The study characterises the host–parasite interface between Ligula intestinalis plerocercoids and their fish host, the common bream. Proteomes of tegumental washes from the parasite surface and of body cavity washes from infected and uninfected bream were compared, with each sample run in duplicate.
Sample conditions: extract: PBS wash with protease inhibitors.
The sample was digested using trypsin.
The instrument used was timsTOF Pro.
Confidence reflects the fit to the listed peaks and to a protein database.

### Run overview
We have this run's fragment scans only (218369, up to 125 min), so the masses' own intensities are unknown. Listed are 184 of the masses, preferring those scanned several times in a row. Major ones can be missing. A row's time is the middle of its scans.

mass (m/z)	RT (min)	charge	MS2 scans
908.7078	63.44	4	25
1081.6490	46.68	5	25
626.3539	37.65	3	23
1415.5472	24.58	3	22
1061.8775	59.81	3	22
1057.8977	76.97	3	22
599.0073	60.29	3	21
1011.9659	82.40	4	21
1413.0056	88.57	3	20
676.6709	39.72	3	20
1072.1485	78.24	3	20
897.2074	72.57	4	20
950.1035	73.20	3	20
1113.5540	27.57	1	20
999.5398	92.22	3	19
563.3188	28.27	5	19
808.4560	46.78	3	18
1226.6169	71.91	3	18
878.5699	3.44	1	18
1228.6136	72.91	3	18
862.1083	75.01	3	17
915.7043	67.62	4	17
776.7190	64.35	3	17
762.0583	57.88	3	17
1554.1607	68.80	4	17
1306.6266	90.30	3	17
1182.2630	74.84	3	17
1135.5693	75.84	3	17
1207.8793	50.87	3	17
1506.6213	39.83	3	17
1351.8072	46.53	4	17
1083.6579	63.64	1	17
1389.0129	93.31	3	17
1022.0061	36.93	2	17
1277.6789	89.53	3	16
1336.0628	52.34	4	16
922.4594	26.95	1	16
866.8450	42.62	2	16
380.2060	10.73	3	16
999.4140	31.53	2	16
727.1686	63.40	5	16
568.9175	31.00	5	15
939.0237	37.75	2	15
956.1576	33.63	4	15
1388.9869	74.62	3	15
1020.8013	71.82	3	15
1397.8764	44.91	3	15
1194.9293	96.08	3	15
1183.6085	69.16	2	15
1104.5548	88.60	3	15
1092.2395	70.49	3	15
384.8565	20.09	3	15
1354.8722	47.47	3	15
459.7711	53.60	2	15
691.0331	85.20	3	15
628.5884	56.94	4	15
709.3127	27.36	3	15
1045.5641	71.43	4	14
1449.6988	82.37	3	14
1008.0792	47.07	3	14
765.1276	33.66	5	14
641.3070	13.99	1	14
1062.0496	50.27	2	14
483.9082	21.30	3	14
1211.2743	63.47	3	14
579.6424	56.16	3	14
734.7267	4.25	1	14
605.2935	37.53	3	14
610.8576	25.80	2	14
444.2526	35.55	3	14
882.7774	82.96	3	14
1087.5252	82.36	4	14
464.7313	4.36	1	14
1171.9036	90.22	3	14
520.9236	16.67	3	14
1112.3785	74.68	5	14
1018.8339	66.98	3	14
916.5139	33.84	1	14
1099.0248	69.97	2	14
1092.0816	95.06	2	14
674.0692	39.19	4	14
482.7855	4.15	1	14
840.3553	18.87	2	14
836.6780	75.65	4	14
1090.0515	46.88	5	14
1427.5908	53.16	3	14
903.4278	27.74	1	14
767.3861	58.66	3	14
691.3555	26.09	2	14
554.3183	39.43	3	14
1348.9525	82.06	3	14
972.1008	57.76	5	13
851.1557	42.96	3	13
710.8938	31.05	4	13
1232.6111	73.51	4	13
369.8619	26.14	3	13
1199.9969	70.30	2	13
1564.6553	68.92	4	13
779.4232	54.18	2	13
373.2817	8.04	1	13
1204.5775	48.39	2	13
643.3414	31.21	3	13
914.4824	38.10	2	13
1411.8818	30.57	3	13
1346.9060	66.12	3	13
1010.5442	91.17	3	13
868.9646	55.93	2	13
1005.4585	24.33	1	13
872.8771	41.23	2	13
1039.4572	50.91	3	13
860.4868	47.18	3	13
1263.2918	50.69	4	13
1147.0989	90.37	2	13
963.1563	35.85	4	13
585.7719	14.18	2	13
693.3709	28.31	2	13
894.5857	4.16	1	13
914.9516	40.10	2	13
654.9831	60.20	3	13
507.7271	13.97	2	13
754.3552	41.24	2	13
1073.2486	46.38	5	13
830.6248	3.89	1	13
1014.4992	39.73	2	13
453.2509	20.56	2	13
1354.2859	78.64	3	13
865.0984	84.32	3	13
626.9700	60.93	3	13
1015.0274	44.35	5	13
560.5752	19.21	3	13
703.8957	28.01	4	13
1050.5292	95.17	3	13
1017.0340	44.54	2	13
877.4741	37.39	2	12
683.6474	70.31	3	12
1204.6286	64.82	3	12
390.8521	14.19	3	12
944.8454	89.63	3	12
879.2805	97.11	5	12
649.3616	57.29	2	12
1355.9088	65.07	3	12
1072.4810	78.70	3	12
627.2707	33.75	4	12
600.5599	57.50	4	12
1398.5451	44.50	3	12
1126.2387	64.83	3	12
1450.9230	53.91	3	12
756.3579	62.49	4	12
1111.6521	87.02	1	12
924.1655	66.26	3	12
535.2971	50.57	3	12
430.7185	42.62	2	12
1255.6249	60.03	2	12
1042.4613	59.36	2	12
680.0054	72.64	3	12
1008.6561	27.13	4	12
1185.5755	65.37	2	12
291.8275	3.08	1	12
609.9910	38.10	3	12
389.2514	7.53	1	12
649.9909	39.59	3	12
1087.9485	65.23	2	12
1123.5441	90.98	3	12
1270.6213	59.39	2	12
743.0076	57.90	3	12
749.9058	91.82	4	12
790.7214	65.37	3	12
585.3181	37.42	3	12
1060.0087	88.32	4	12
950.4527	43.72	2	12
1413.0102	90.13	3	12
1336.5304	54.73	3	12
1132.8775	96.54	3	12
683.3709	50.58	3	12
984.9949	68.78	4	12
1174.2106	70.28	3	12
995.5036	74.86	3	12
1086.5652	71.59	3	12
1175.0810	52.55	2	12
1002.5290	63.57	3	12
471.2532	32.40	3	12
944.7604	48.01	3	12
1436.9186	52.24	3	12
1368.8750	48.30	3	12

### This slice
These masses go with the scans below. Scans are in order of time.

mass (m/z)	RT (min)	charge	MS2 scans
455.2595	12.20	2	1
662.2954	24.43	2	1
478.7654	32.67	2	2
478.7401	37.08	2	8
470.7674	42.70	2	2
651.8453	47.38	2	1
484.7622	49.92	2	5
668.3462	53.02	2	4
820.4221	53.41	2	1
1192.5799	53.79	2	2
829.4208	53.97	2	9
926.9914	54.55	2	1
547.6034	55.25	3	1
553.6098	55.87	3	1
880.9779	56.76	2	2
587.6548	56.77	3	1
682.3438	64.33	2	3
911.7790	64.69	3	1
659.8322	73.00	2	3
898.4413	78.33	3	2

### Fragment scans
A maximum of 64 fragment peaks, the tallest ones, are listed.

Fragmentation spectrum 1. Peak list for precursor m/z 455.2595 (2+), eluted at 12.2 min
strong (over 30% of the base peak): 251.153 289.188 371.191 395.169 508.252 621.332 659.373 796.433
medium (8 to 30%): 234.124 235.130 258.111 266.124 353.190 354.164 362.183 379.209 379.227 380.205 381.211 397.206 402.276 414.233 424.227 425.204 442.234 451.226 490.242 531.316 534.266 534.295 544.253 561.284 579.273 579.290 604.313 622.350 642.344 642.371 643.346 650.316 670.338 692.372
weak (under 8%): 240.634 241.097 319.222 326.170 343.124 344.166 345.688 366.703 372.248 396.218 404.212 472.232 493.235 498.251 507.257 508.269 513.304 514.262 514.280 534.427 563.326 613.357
Best match: LHQELAAK
Reliability: very high
Fragment ions:
289.188 → y(3) +AAK
402.276 → y(4) +L
531.316 → y(5) +E
659.373 → y(6) +Q
796.433 → y(7) +H
251.153 → b(2) +LH
379.209 → b(3) +Q
508.252 → b(4) +E
621.332 → b(5) +L
692.372 → b(6) +A
513.304 → y(5)-H2O
642.344 → y(6)-NH3
362.183 → b(3)-NH3
490.242 → b(4)-H2O
604.313 → b(5)-NH3
258.111 → int QE
266.124 → int HQ
371.191 → int QEL
395.169 → int HQE
442.234 → int QELA

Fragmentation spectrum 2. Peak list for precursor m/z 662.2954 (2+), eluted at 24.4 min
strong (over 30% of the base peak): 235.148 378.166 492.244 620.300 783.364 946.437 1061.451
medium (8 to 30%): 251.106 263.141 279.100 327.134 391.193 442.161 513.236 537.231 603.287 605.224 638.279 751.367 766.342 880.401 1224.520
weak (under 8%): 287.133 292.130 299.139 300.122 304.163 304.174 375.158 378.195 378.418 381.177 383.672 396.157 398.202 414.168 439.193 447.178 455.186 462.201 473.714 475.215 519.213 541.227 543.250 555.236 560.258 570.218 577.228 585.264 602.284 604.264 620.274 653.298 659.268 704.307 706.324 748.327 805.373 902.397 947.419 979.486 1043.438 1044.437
Best match: VYDYYQTSER
Reliability: very high
Fragment ions:
304.163 → y(2) +ER
391.193 → y(3) +S
492.244 → y(4) +T
620.300 → y(5) +Q
783.364 → y(6) +Y
946.437 → y(7) +Y
473.714 → y(7)^2
1061.451 → y(8) +D
1224.520 → y(9) +Y
263.141 → b(2) +VY
378.166 → b(3) +D
541.227 → b(4) +Y
704.307 → b(5) +Y
287.133 → y(2)-NH3
475.215 → y(4)-NH3
602.284 → y(5)-H2O
766.342 → y(6)-NH3
383.672 → y(6)-NH3^2
1043.438 → y(8)-H2O
1044.437 → y(8)-NH3
235.148 → a(2)
513.236 → a(4)
653.298 → precursor-H2O^2
279.100 → int YD
292.130 → int YQ
299.139 → int YY-CO
327.134 → int YY
442.161 → int YDY
570.218 → int DYYQ
605.224 → int YDYY

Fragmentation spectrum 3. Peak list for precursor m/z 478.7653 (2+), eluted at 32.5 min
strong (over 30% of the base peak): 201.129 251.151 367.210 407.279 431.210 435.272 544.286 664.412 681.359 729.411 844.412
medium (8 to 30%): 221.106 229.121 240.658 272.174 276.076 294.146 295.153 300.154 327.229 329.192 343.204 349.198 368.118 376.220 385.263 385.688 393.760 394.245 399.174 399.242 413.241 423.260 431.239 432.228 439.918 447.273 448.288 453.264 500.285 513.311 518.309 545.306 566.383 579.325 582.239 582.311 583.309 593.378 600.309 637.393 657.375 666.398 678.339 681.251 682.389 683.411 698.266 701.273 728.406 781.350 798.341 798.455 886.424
Best match: DIALLHM(+15.99)K
Reliability: high
Fragment ions:
294.146 → y(2) +M(+15.99)K
431.210 → y(3) +H
544.286 → y(4) +L
657.375 → y(5) +L
329.192 → y(5)^2
728.406 → y(6) +A
229.121 → b(2) +DI
300.154 → b(3) +A
413.241 → b(4) +L
367.210 → y(3)-CH4SO
593.378 → y(5)-CH4SO
664.412 → y(6)-CH4SO

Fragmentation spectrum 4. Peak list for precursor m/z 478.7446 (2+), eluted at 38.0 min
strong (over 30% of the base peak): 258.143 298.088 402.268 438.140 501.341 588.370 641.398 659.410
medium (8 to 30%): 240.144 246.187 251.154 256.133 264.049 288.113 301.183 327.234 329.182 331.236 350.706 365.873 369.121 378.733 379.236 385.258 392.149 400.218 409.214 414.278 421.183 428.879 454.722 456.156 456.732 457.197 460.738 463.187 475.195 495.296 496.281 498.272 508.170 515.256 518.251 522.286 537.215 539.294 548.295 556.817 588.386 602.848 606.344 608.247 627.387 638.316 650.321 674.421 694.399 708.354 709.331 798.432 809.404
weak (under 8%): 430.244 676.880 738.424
Best match: C(+39.99)GPASVAAIK
Reliability: moderate
Fragment ions:
331.236 → y(3) +AIK
402.268 → y(4) +A
501.341 → y(5) +V
588.370 → y(6) +S
659.410 → y(7) +A
378.733 → y(8)^2 +P
298.088 → b(3) +C(+39.99)GP
369.121 → b(4) +A
456.156 → b(5) +S
641.398 → y(7)-H2O
438.140 → b(5)-H2O
537.215 → b(6)-H2O
608.247 → b(7)-H2O
329.182 → int ASVA

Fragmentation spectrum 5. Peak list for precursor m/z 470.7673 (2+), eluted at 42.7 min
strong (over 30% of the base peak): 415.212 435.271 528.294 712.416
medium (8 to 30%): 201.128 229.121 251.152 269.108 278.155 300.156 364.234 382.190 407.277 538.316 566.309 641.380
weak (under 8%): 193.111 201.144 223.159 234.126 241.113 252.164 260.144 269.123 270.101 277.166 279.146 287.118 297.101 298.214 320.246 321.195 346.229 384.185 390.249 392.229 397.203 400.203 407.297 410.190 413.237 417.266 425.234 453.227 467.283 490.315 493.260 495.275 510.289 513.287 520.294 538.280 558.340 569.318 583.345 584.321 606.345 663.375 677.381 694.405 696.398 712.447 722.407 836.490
Relative to scan 3, the neutral mass is about 16.00 Da lighter. Shared peaks include scan 3's b(2), b(3) and b(4). Shifted by that mass, divided by the ion's charge: that scan's y(2) to 278.155, y(3) to 415.212, y(4) to 528.294, y(5) to 641.380, y(5)^2 to 321.195.
Best match: DIALLHMK
Reliability: very high
Fragment ions:
278.155 → y(2) +MK
415.212 → y(3) +H
528.294 → y(4) +L
641.380 → y(5) +L
321.195 → y(5)^2
712.416 → y(6) +A
229.121 → b(2) +DI
300.156 → b(3) +A
413.237 → b(4) +L
663.375 → b(6) +LH
260.144 → y(2)-H2O
397.203 → y(3)-H2O
510.289 → y(4)-H2O
241.113 → int HM-CO
251.152 → int LH
269.108 → int HM
298.214 → int IAL
364.234 → int LLH
382.190 → int LHM
435.271 → int ALLH
495.275 → int LLHM

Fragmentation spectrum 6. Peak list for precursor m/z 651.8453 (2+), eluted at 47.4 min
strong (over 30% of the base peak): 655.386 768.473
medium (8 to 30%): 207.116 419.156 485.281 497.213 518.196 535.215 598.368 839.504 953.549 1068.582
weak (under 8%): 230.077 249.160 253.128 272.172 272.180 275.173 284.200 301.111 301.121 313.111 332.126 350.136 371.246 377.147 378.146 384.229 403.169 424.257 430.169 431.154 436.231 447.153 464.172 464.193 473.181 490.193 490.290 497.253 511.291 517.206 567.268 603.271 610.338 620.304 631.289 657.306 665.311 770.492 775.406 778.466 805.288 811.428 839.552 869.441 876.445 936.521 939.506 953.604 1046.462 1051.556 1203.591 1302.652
Best match: SFDNALGINVPR
Reliability: very high
Fragment ions:
272.172 → y(2) +PR
371.246 → y(3) +V
485.281 → y(4) +N
598.368 → y(5) +I
655.386 → y(6) +G
768.473 → y(7) +L
839.504 → y(8) +A
953.549 → y(9) +N
1068.582 → y(10) +D
350.136 → b(3) +SFD
464.172 → b(4) +N
535.215 → b(5) +A
936.521 → y(9)-NH3
1051.556 → y(10)-NH3
332.126 → b(3)-H2O
447.153 → b(4)-NH3
517.206 → b(5)-H2O
518.196 → b(5)-NH3
207.116 → a(2)
230.077 → int DN
377.147 → int FDN
424.257 → int INVP

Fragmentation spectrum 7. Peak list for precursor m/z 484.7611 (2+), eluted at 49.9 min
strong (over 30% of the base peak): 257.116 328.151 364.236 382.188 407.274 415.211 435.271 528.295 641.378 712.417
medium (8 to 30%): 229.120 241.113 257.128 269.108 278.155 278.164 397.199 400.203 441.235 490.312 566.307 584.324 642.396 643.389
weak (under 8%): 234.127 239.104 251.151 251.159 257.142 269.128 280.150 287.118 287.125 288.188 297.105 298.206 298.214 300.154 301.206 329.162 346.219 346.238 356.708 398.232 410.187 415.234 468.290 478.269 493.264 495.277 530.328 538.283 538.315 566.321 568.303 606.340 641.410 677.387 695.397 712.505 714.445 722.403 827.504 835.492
Compared with scan 5, the neutral mass is about 27.99 Da heavier. Recurring here: scan 5's y(2), y(3), y(4), y(5) and y(6). Shifted by that mass: scan 5's b(2) to 257.116, b(3) to 328.151, b(4) to 441.235.
Best match: (+27.99)-DIALLHMK
Reliability: moderate
Fragment ions:
278.155 → y(2) +MK
415.211 → y(3) +H
528.295 → y(4) +L
641.378 → y(5) +L
712.417 → y(6) +A
356.708 → y(6)^2
257.116 → b(2) +(+27.99)-DI
328.151 → b(3) +A
441.235 → b(4) +L
397.199 → y(3)-H2O
695.397 → y(6)-NH3
239.104 → b(2)-H2O
229.120 → a(2)
300.154 → a(3)
241.113 → int HM-CO
251.151 → int LH
269.108 → int HM
298.214 → int IAL
364.236 → int LLH
382.188 → int LHM
435.271 → int ALLH
495.277 → int LLHM

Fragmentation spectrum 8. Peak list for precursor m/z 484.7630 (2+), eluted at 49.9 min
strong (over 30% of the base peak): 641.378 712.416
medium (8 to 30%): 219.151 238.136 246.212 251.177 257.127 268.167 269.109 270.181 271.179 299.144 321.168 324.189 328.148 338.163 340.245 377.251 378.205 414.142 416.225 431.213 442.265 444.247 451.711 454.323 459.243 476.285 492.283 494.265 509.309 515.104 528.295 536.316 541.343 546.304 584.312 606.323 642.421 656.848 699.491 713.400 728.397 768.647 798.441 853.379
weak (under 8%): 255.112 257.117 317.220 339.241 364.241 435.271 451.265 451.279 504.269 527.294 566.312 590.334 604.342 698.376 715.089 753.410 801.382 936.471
Best match: (+27.99)-DIALLHMK
Reliability: very low
Fragment ions:
528.295 → y(4)
641.378 → y(5) +L
712.416 → y(6) +A
328.148 → b(3) +(+27.99)-DIA
435.271 → int ALLH

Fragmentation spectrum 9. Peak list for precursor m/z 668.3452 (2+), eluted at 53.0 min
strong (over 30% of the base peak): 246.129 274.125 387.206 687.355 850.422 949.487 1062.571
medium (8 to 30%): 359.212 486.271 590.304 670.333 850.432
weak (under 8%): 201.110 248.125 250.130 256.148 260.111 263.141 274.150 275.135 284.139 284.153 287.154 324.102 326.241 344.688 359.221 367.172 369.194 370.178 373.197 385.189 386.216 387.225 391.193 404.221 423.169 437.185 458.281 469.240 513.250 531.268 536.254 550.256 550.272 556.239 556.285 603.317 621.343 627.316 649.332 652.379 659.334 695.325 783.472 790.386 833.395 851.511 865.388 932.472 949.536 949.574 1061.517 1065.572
Best match: C(+57.02)LIVYPWTQR
Reliability: very high
Fragment ions:
404.221 → y(3) +TQR
590.304 → y(4) +W
687.355 → y(5) +P
850.422 → y(6) +Y
949.487 → y(7) +V
1062.571 → y(8) +I
274.125 → b(2) +C(+57.02)L
387.206 → b(3) +I
486.271 → b(4) +V
649.332 → b(5) +Y
932.472 → b(7) +PW
386.216 → y(3)-H2O
670.333 → y(5)-NH3
833.395 → y(6)-NH3
369.194 → b(3)-H2O
246.129 → a(2)
359.212 → a(3)
458.281 → a(4)
621.343 → a(5)
659.334 → precursor-H2O^2
263.141 → int VY
284.139 → int PW
326.241 → int LIV
385.189 → int PWT

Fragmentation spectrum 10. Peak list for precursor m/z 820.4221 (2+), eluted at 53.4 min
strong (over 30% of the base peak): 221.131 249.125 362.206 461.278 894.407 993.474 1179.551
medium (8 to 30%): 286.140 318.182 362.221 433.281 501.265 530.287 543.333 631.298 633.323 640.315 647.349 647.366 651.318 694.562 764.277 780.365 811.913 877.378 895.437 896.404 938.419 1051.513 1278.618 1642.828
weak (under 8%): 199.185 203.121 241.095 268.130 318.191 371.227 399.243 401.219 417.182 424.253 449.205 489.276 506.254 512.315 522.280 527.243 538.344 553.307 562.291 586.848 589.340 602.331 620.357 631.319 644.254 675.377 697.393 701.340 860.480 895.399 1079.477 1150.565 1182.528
Best match: TFLVWVNEED(-18.01)HLR
Reliability: moderate
Fragment ions:
522.280 → y(4)
651.318 → y(5) +E
780.365 → y(6) +E
894.407 → y(7) +N
993.474 → y(8) +V
1179.551 → y(9) +W
1278.618 → y(10) +V
249.125 → b(2) +TF
362.206 → b(3) +L
461.278 → b(4) +V
647.349 → b(5) +W
860.480 → b(7) +VN
633.323 → y(5)-H2O
877.378 → y(7)-NH3
631.298 → y(10)-NH3^2
221.131 → a(2)
433.281 → a(4)
811.913 → precursor-NH3^2

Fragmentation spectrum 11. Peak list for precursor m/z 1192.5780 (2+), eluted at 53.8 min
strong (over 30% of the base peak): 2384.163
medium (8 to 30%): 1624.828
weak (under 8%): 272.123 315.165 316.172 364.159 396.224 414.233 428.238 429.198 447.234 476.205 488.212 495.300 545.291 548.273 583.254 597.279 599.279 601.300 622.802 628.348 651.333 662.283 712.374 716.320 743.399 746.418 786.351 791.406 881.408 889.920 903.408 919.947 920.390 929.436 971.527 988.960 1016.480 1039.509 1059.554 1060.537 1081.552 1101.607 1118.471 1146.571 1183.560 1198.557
Best match: K(+27.99)DLYANNVLSGGTTMYPGIADR
Reliability: very low
Fragment ions:
628.348 → y(6)
791.406 → y(7) +Y
272.123 → b(2) +K(+27.99)D
548.273 → b(4) +LY
1059.554 → b(9)
1146.571 → b(10) +S
601.300 → b(5)-H2O
716.320 → b(6)-NH3
929.436 → b(8)-NH3
1039.509 → b(20)-NH3^2
1183.560 → precursor-H2O^2
2384.163 → precursor

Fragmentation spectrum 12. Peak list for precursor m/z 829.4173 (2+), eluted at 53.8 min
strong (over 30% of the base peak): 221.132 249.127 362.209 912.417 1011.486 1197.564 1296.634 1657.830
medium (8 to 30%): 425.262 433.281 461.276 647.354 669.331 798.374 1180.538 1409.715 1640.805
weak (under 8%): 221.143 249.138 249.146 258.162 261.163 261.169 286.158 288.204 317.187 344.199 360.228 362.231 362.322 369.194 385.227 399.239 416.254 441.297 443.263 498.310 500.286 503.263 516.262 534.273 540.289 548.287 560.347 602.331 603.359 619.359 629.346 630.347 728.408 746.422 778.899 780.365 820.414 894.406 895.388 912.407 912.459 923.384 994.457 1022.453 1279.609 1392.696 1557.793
Best match: TFLVWVNEEDHLR
Reliability: very high
Fragment ions:
288.204 → y(2) +LR
425.262 → y(3) +H
540.289 → y(4) +D
669.331 → y(5) +E
798.374 → y(6) +E
912.417 → y(7) +N
1011.486 → y(8) +V
1197.564 → y(9) +W
1296.634 → y(10) +V
1409.715 → y(11) +L
778.899 → y(12)^2 +F
249.127 → b(2) +TF
362.209 → b(3) +L
461.276 → b(4) +V
647.354 → b(5) +W
746.422 → b(6) +V
780.365 → y(6)-H2O
894.406 → y(7)-H2O
895.388 → y(7)-NH3
994.457 → y(8)-NH3
1180.538 → y(9)-NH3
1279.609 → y(10)-NH3
1392.696 → y(11)-NH3
344.199 → b(3)-H2O
443.263 → b(4)-H2O
629.346 → b(5)-H2O
728.408 → b(6)-H2O
433.281 → a(4)
619.359 → a(5)
820.414 → precursor-H2O^2
1657.830 → precursor
258.162 → int VW-CO
286.158 → int VW
360.228 → int FLV
399.239 → int LVW
498.310 → int LVWV

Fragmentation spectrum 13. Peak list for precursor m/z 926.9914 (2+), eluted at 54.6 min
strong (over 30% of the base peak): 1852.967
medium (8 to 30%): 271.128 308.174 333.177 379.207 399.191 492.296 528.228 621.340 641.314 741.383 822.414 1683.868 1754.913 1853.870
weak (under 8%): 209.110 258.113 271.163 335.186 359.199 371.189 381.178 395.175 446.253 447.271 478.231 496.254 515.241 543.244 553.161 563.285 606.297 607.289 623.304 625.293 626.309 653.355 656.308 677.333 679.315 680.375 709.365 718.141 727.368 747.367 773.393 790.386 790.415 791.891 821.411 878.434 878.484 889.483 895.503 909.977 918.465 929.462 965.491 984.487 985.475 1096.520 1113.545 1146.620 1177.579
Best match: VAHALENGLGVIAC(+57.02)IGEK at M+2
Reliability: moderate
Alternatives: VAHALEN(+0.98)GLGVIAC(+57.02)IGEK at M+1 (very low)
The extra dalton could be deamidation or an isotope peak.
Fragment ions for the first candidate:
333.177 → y(3) +GEK
446.253 → y(4) +I
606.297 → y(5) +C(+57.02)
677.333 → y(6) +A
790.415 → y(7) +I
889.483 → y(8) +V
308.174 → b(3) +VAH
379.207 → b(4) +A
492.296 → b(5) +L
621.340 → b(6) +E
773.393 → y(7)-NH3
929.462 → y(9)-NH3

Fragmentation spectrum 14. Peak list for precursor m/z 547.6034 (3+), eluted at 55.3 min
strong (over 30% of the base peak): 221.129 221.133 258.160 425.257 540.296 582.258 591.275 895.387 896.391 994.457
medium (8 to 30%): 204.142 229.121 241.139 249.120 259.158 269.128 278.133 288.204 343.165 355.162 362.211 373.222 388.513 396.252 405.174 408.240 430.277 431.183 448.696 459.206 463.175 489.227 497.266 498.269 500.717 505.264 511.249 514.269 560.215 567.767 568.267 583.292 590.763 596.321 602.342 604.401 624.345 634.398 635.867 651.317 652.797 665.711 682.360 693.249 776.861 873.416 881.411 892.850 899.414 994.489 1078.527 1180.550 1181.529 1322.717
Relative to scan 12, this peptide measures about 17.03 Da lighter. Recurring here: scan 12's b(2), b(3), y(2), y(3) and y(4). Shifted by that mass: that scan's y(7) to 895.387, y(8) to 994.457, y(9) to 1180.550.
Best match: TFLVWVN(-17.03)EEDHLR
Reliability: moderate
Fragment ions:
288.204 → y(2) +LR
425.257 → y(3) +H
540.296 → y(4) +D
895.387 → y(7) +N(-17.03)EE
994.457 → y(8) +V
1180.550 → y(9) +W
590.763 → y(9)^2
249.120 → b(2) +TF
362.211 → b(3) +L
408.240 → y(3)-NH3
651.317 → y(5)-H2O
489.227 → y(8)-NH3^2
582.258 → y(9)-NH3^2
221.129 → a(2)

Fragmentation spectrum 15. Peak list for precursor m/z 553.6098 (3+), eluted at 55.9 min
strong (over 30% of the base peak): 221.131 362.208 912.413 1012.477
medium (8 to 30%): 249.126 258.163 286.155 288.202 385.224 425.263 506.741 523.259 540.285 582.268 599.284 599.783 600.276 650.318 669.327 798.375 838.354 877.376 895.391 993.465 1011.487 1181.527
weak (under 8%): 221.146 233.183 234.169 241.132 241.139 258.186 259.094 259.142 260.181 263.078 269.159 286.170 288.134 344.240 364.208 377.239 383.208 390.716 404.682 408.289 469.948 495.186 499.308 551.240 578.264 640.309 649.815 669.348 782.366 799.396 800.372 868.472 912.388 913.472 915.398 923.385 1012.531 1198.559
Best match: none found

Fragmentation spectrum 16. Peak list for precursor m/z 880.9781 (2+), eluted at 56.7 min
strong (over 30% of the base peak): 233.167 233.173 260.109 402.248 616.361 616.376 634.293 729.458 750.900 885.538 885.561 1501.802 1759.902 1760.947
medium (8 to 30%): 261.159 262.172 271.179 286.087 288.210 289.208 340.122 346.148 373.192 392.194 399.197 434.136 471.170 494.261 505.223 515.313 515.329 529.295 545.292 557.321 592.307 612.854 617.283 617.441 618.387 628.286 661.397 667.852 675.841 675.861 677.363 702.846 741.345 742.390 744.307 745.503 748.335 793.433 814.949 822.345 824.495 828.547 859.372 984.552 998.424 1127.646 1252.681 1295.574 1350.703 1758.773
Best match: FLMQNNQGVLTLNIR
Reliability: very high
Fragment ions:
402.248 → y(3) +NIR
515.329 → y(4) +L
616.376 → y(5) +T
729.458 → y(6) +L
885.561 → y(8) +GV
1127.646 → y(10) +NQ
750.900 → y(13)^2 +MQN
261.159 → b(2) +FL
392.194 → b(3) +M
634.293 → b(5) +QN
748.335 → b(6) +N
271.179 → y(2)-NH3
742.390 → y(13)-NH3^2
617.283 → b(5)-NH3
859.372 → b(7)-NH3
233.167 → a(2)
1760.947 → precursor
373.192 → int LMQ
399.197 → int NQGV

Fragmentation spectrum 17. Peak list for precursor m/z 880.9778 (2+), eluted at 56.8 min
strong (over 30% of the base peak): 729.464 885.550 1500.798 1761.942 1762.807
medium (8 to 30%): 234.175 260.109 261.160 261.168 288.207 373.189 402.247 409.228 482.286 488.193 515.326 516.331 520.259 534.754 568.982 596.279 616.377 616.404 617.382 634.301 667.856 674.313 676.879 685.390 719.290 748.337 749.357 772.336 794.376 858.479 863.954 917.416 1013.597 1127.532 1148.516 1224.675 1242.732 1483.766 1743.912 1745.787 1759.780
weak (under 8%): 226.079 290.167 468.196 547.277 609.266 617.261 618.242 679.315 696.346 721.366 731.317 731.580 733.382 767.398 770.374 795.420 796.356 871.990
Same precursor as scan 16 and at about the same time. Recurring here: that scan's b(2), b(5), b(6), y(3), y(4), y(5), y(6) and y(8).
Best match: FLMQNNQGVLTLNIR
Reliability: very high
Fragment ions:
288.207 → y(2) +IR
402.247 → y(3) +N
515.326 → y(4) +L
616.377 → y(5) +T
729.464 → y(6) +L
885.550 → y(8) +GV
1013.597 → y(9) +Q
685.390 → y(12)^2 +QNN
1500.798 → y(13) +M
261.160 → b(2) +FL
520.259 → b(4) +MQ
634.301 → b(5) +N
748.337 → b(6) +N
1224.675 → y(11)-NH3
676.879 → y(12)-NH3^2
1483.766 → y(13)-NH3
731.317 → b(6)-NH3
373.189 → int LMQ
488.193 → int MQNN

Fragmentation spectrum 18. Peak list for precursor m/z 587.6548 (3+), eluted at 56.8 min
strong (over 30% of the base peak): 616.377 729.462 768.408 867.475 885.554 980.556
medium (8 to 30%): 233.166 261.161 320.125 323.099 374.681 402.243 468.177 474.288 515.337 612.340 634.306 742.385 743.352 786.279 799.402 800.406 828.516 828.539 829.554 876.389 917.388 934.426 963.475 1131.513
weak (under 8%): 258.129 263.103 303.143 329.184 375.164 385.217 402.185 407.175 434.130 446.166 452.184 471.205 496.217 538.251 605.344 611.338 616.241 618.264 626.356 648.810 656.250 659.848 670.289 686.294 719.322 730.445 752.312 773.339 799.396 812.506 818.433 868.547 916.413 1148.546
The same neutral mass as scan 16, at another charge and at about the same time. The peaks in common include scan 16's b(2), b(5), y(3), y(4), y(5), y(6) and y(8).
Best match: FLMQNNQGVLTLNIR
Reliability: very high
Fragment ions:
402.243 → y(3) +NIR
515.337 → y(4) +L
616.377 → y(5) +T
729.462 → y(6) +L
828.539 → y(7) +V
885.554 → y(8) +G
261.161 → b(2) +FL
634.306 → b(5) +MQN
876.389 → b(7) +NQ
385.217 → y(3)-NH3
612.340 → y(11)-H2O^2
742.385 → y(13)-NH3^2
916.413 → b(8)-NH3
233.166 → a(2)
329.184 → int TLN

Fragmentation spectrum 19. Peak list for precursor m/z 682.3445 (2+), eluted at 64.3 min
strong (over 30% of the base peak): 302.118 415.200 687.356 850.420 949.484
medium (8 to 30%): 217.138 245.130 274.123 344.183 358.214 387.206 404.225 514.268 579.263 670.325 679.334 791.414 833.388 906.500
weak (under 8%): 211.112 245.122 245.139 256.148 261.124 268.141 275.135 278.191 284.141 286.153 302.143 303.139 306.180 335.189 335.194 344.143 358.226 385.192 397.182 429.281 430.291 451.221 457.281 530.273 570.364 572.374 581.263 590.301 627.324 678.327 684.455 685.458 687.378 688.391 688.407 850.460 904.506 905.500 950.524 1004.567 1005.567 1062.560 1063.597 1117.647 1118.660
Compared with scan 9, the neutral mass is about 28.00 Da heavier. The peaks in common include that scan's y(3), y(4), y(5), y(6), y(7) and y(8). Moved by the same mass: that scan's b(2) to 302.118, b(3) to 415.200, b(4) to 514.268.
Best match: (+27.99)-C(+57.02)LIVYPWTQR
Reliability: high
Fragment ions:
404.225 → y(3) +TQR
590.301 → y(4) +W
687.356 → y(5) +P
344.183 → y(5)^2
850.420 → y(6) +Y
949.484 → y(7) +V
1062.560 → y(8) +I
302.118 → b(2) +(+27.99)-C(+57.02)L
415.200 → b(3) +I
514.268 → b(4) +V
286.153 → y(2)-NH3
670.325 → y(5)-NH3
833.388 → y(6)-NH3
274.123 → a(2)
387.206 → a(3)
261.124 → int YP
284.141 → int PW

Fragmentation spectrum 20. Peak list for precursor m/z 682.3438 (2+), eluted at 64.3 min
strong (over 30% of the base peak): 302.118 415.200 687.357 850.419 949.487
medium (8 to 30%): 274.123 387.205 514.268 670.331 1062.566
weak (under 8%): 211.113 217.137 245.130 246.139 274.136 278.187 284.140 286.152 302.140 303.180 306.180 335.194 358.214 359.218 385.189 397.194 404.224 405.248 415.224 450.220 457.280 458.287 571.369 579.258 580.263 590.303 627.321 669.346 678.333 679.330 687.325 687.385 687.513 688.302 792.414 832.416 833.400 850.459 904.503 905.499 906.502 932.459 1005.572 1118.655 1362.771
Same precursor as scan 19 and at about the same time. Shared peaks include scan 19's b(3), b(4), y(3), y(4), y(5), y(6), y(7) and y(8).
Best match: (+27.99)-C(+57.02)LIVYPWTQR
Reliability: high
Fragment ions:
303.180 → y(2) +QR
404.224 → y(3) +T
590.303 → y(4) +W
687.357 → y(5) +P
850.419 → y(6) +Y
949.487 → y(7) +V
1062.566 → y(8) +I
302.118 → b(2) +(+27.99)-C(+57.02)L
415.200 → b(3) +I
514.268 → b(4) +V
286.152 → y(2)-NH3
669.346 → y(5)-H2O
670.331 → y(5)-NH3
832.416 → y(6)-H2O
833.400 → y(6)-NH3
932.459 → y(7)-NH3
397.194 → b(3)-H2O
274.123 → a(2)
387.205 → a(3)
284.140 → int PW
385.189 → int PWT

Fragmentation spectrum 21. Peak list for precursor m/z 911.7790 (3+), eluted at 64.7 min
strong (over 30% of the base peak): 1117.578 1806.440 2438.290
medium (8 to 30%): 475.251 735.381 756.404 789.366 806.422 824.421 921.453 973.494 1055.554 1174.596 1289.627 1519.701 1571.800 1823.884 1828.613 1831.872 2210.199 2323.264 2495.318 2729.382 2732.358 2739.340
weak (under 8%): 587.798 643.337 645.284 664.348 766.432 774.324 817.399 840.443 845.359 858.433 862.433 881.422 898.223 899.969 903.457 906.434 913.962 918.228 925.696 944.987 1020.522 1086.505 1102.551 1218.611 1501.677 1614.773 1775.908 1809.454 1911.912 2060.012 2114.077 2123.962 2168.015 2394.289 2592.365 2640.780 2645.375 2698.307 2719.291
Best match: ANKDSEEALQFSQAIQAINEAVDNK
Reliability: high
Fragment ions:
475.251 → y(4)
789.366 → y(7) +NEA
973.494 → y(9) +AI
643.337 → y(12)^2 +AIQ
824.421 → y(15)^2 +FSQ
1775.908 → y(16) +Q
944.987 → y(17)^2 +L
645.284 → b(6)
774.324 → b(7) +E
845.359 → b(8) +A
1086.505 → b(10) +LQ
1519.701 → b(14)
1831.872 → b(17) +IQA
1501.677 → b(14)-H2O
1614.773 → b(15)-H2O

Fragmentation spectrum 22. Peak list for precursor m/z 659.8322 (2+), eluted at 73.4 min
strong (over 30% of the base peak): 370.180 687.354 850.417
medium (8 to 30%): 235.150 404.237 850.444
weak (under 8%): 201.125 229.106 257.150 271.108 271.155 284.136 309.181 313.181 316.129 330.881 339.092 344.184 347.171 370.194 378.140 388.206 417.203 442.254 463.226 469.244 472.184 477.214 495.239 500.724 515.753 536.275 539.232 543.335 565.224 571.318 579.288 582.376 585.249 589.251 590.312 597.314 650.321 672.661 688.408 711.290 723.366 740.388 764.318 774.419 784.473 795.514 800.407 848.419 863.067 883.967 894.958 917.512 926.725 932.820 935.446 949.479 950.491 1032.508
Best match: C(+39.99)LIVYPWTQR
Reliability: very low
Fragment ions:
590.312 → y(4)
687.354 → y(5) +P
344.184 → y(5)^2
850.417 → y(6) +Y
949.479 → y(7) +V
370.180 → b(3) +C(+39.99)LI
469.244 → b(4) +V
417.203 → y(6)-NH3^2
284.136 → int PW

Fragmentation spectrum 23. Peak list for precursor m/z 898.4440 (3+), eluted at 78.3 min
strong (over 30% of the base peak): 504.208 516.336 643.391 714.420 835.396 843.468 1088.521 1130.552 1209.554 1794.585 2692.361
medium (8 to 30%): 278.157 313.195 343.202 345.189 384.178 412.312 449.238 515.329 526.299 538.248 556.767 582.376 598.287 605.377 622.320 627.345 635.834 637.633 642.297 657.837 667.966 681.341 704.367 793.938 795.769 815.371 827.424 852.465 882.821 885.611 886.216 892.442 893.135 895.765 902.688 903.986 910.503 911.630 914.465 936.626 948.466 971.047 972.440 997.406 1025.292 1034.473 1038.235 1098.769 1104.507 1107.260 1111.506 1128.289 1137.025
Best match: GVMSELTANNLLAGLTGSEMPSELKM
Reliability: low
Fragment ions:
278.157 → y(2) +KM
704.367 → y(6)
835.396 → y(7) +M
1209.554 → y(11)
504.208 → b(5)
1130.552 → b(11)
1034.473 → y(9)-NH3
892.442 → precursor-H2O^3

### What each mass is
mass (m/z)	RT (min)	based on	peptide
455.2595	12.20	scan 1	LHQELAAK
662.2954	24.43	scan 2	VYDYYQTSER
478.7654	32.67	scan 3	DIALLHM(+15.99)K
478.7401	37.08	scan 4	C(+39.99)GPASVAAIK (uncertain)
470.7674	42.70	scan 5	DIALLHMK
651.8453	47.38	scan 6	SFDNALGINVPR
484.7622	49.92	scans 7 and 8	(+27.99)-DIALLHMK (uncertain)
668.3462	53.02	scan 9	C(+57.02)LIVYPWTQR
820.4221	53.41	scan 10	TFLVWVNEED(-18.01)HLR (uncertain)
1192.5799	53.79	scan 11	K(+27.99)DLYANNVLSGGTTMYPGIADR (only a guess)
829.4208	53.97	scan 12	TFLVWVNEEDHLR
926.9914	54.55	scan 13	VAHALENGLGVIAC(+57.02)IGEK at M+2 (uncertain)
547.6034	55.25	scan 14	TFLVWVN(-17.03)EEDHLR (uncertain)
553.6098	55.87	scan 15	no label
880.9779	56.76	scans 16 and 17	FLMQNNQGVLTLNIR
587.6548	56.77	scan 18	FLMQNNQGVLTLNIR
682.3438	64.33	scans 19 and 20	(+27.99)-C(+57.02)LIVYPWTQR
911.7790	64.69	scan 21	ANKDSEEALQFSQAIQAINEAVDNK
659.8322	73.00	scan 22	C(+39.99)LIVYPWTQR (only a guess)
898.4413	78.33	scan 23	GVMSELTANNLLAGLTGSEMPSELKM (uncertain)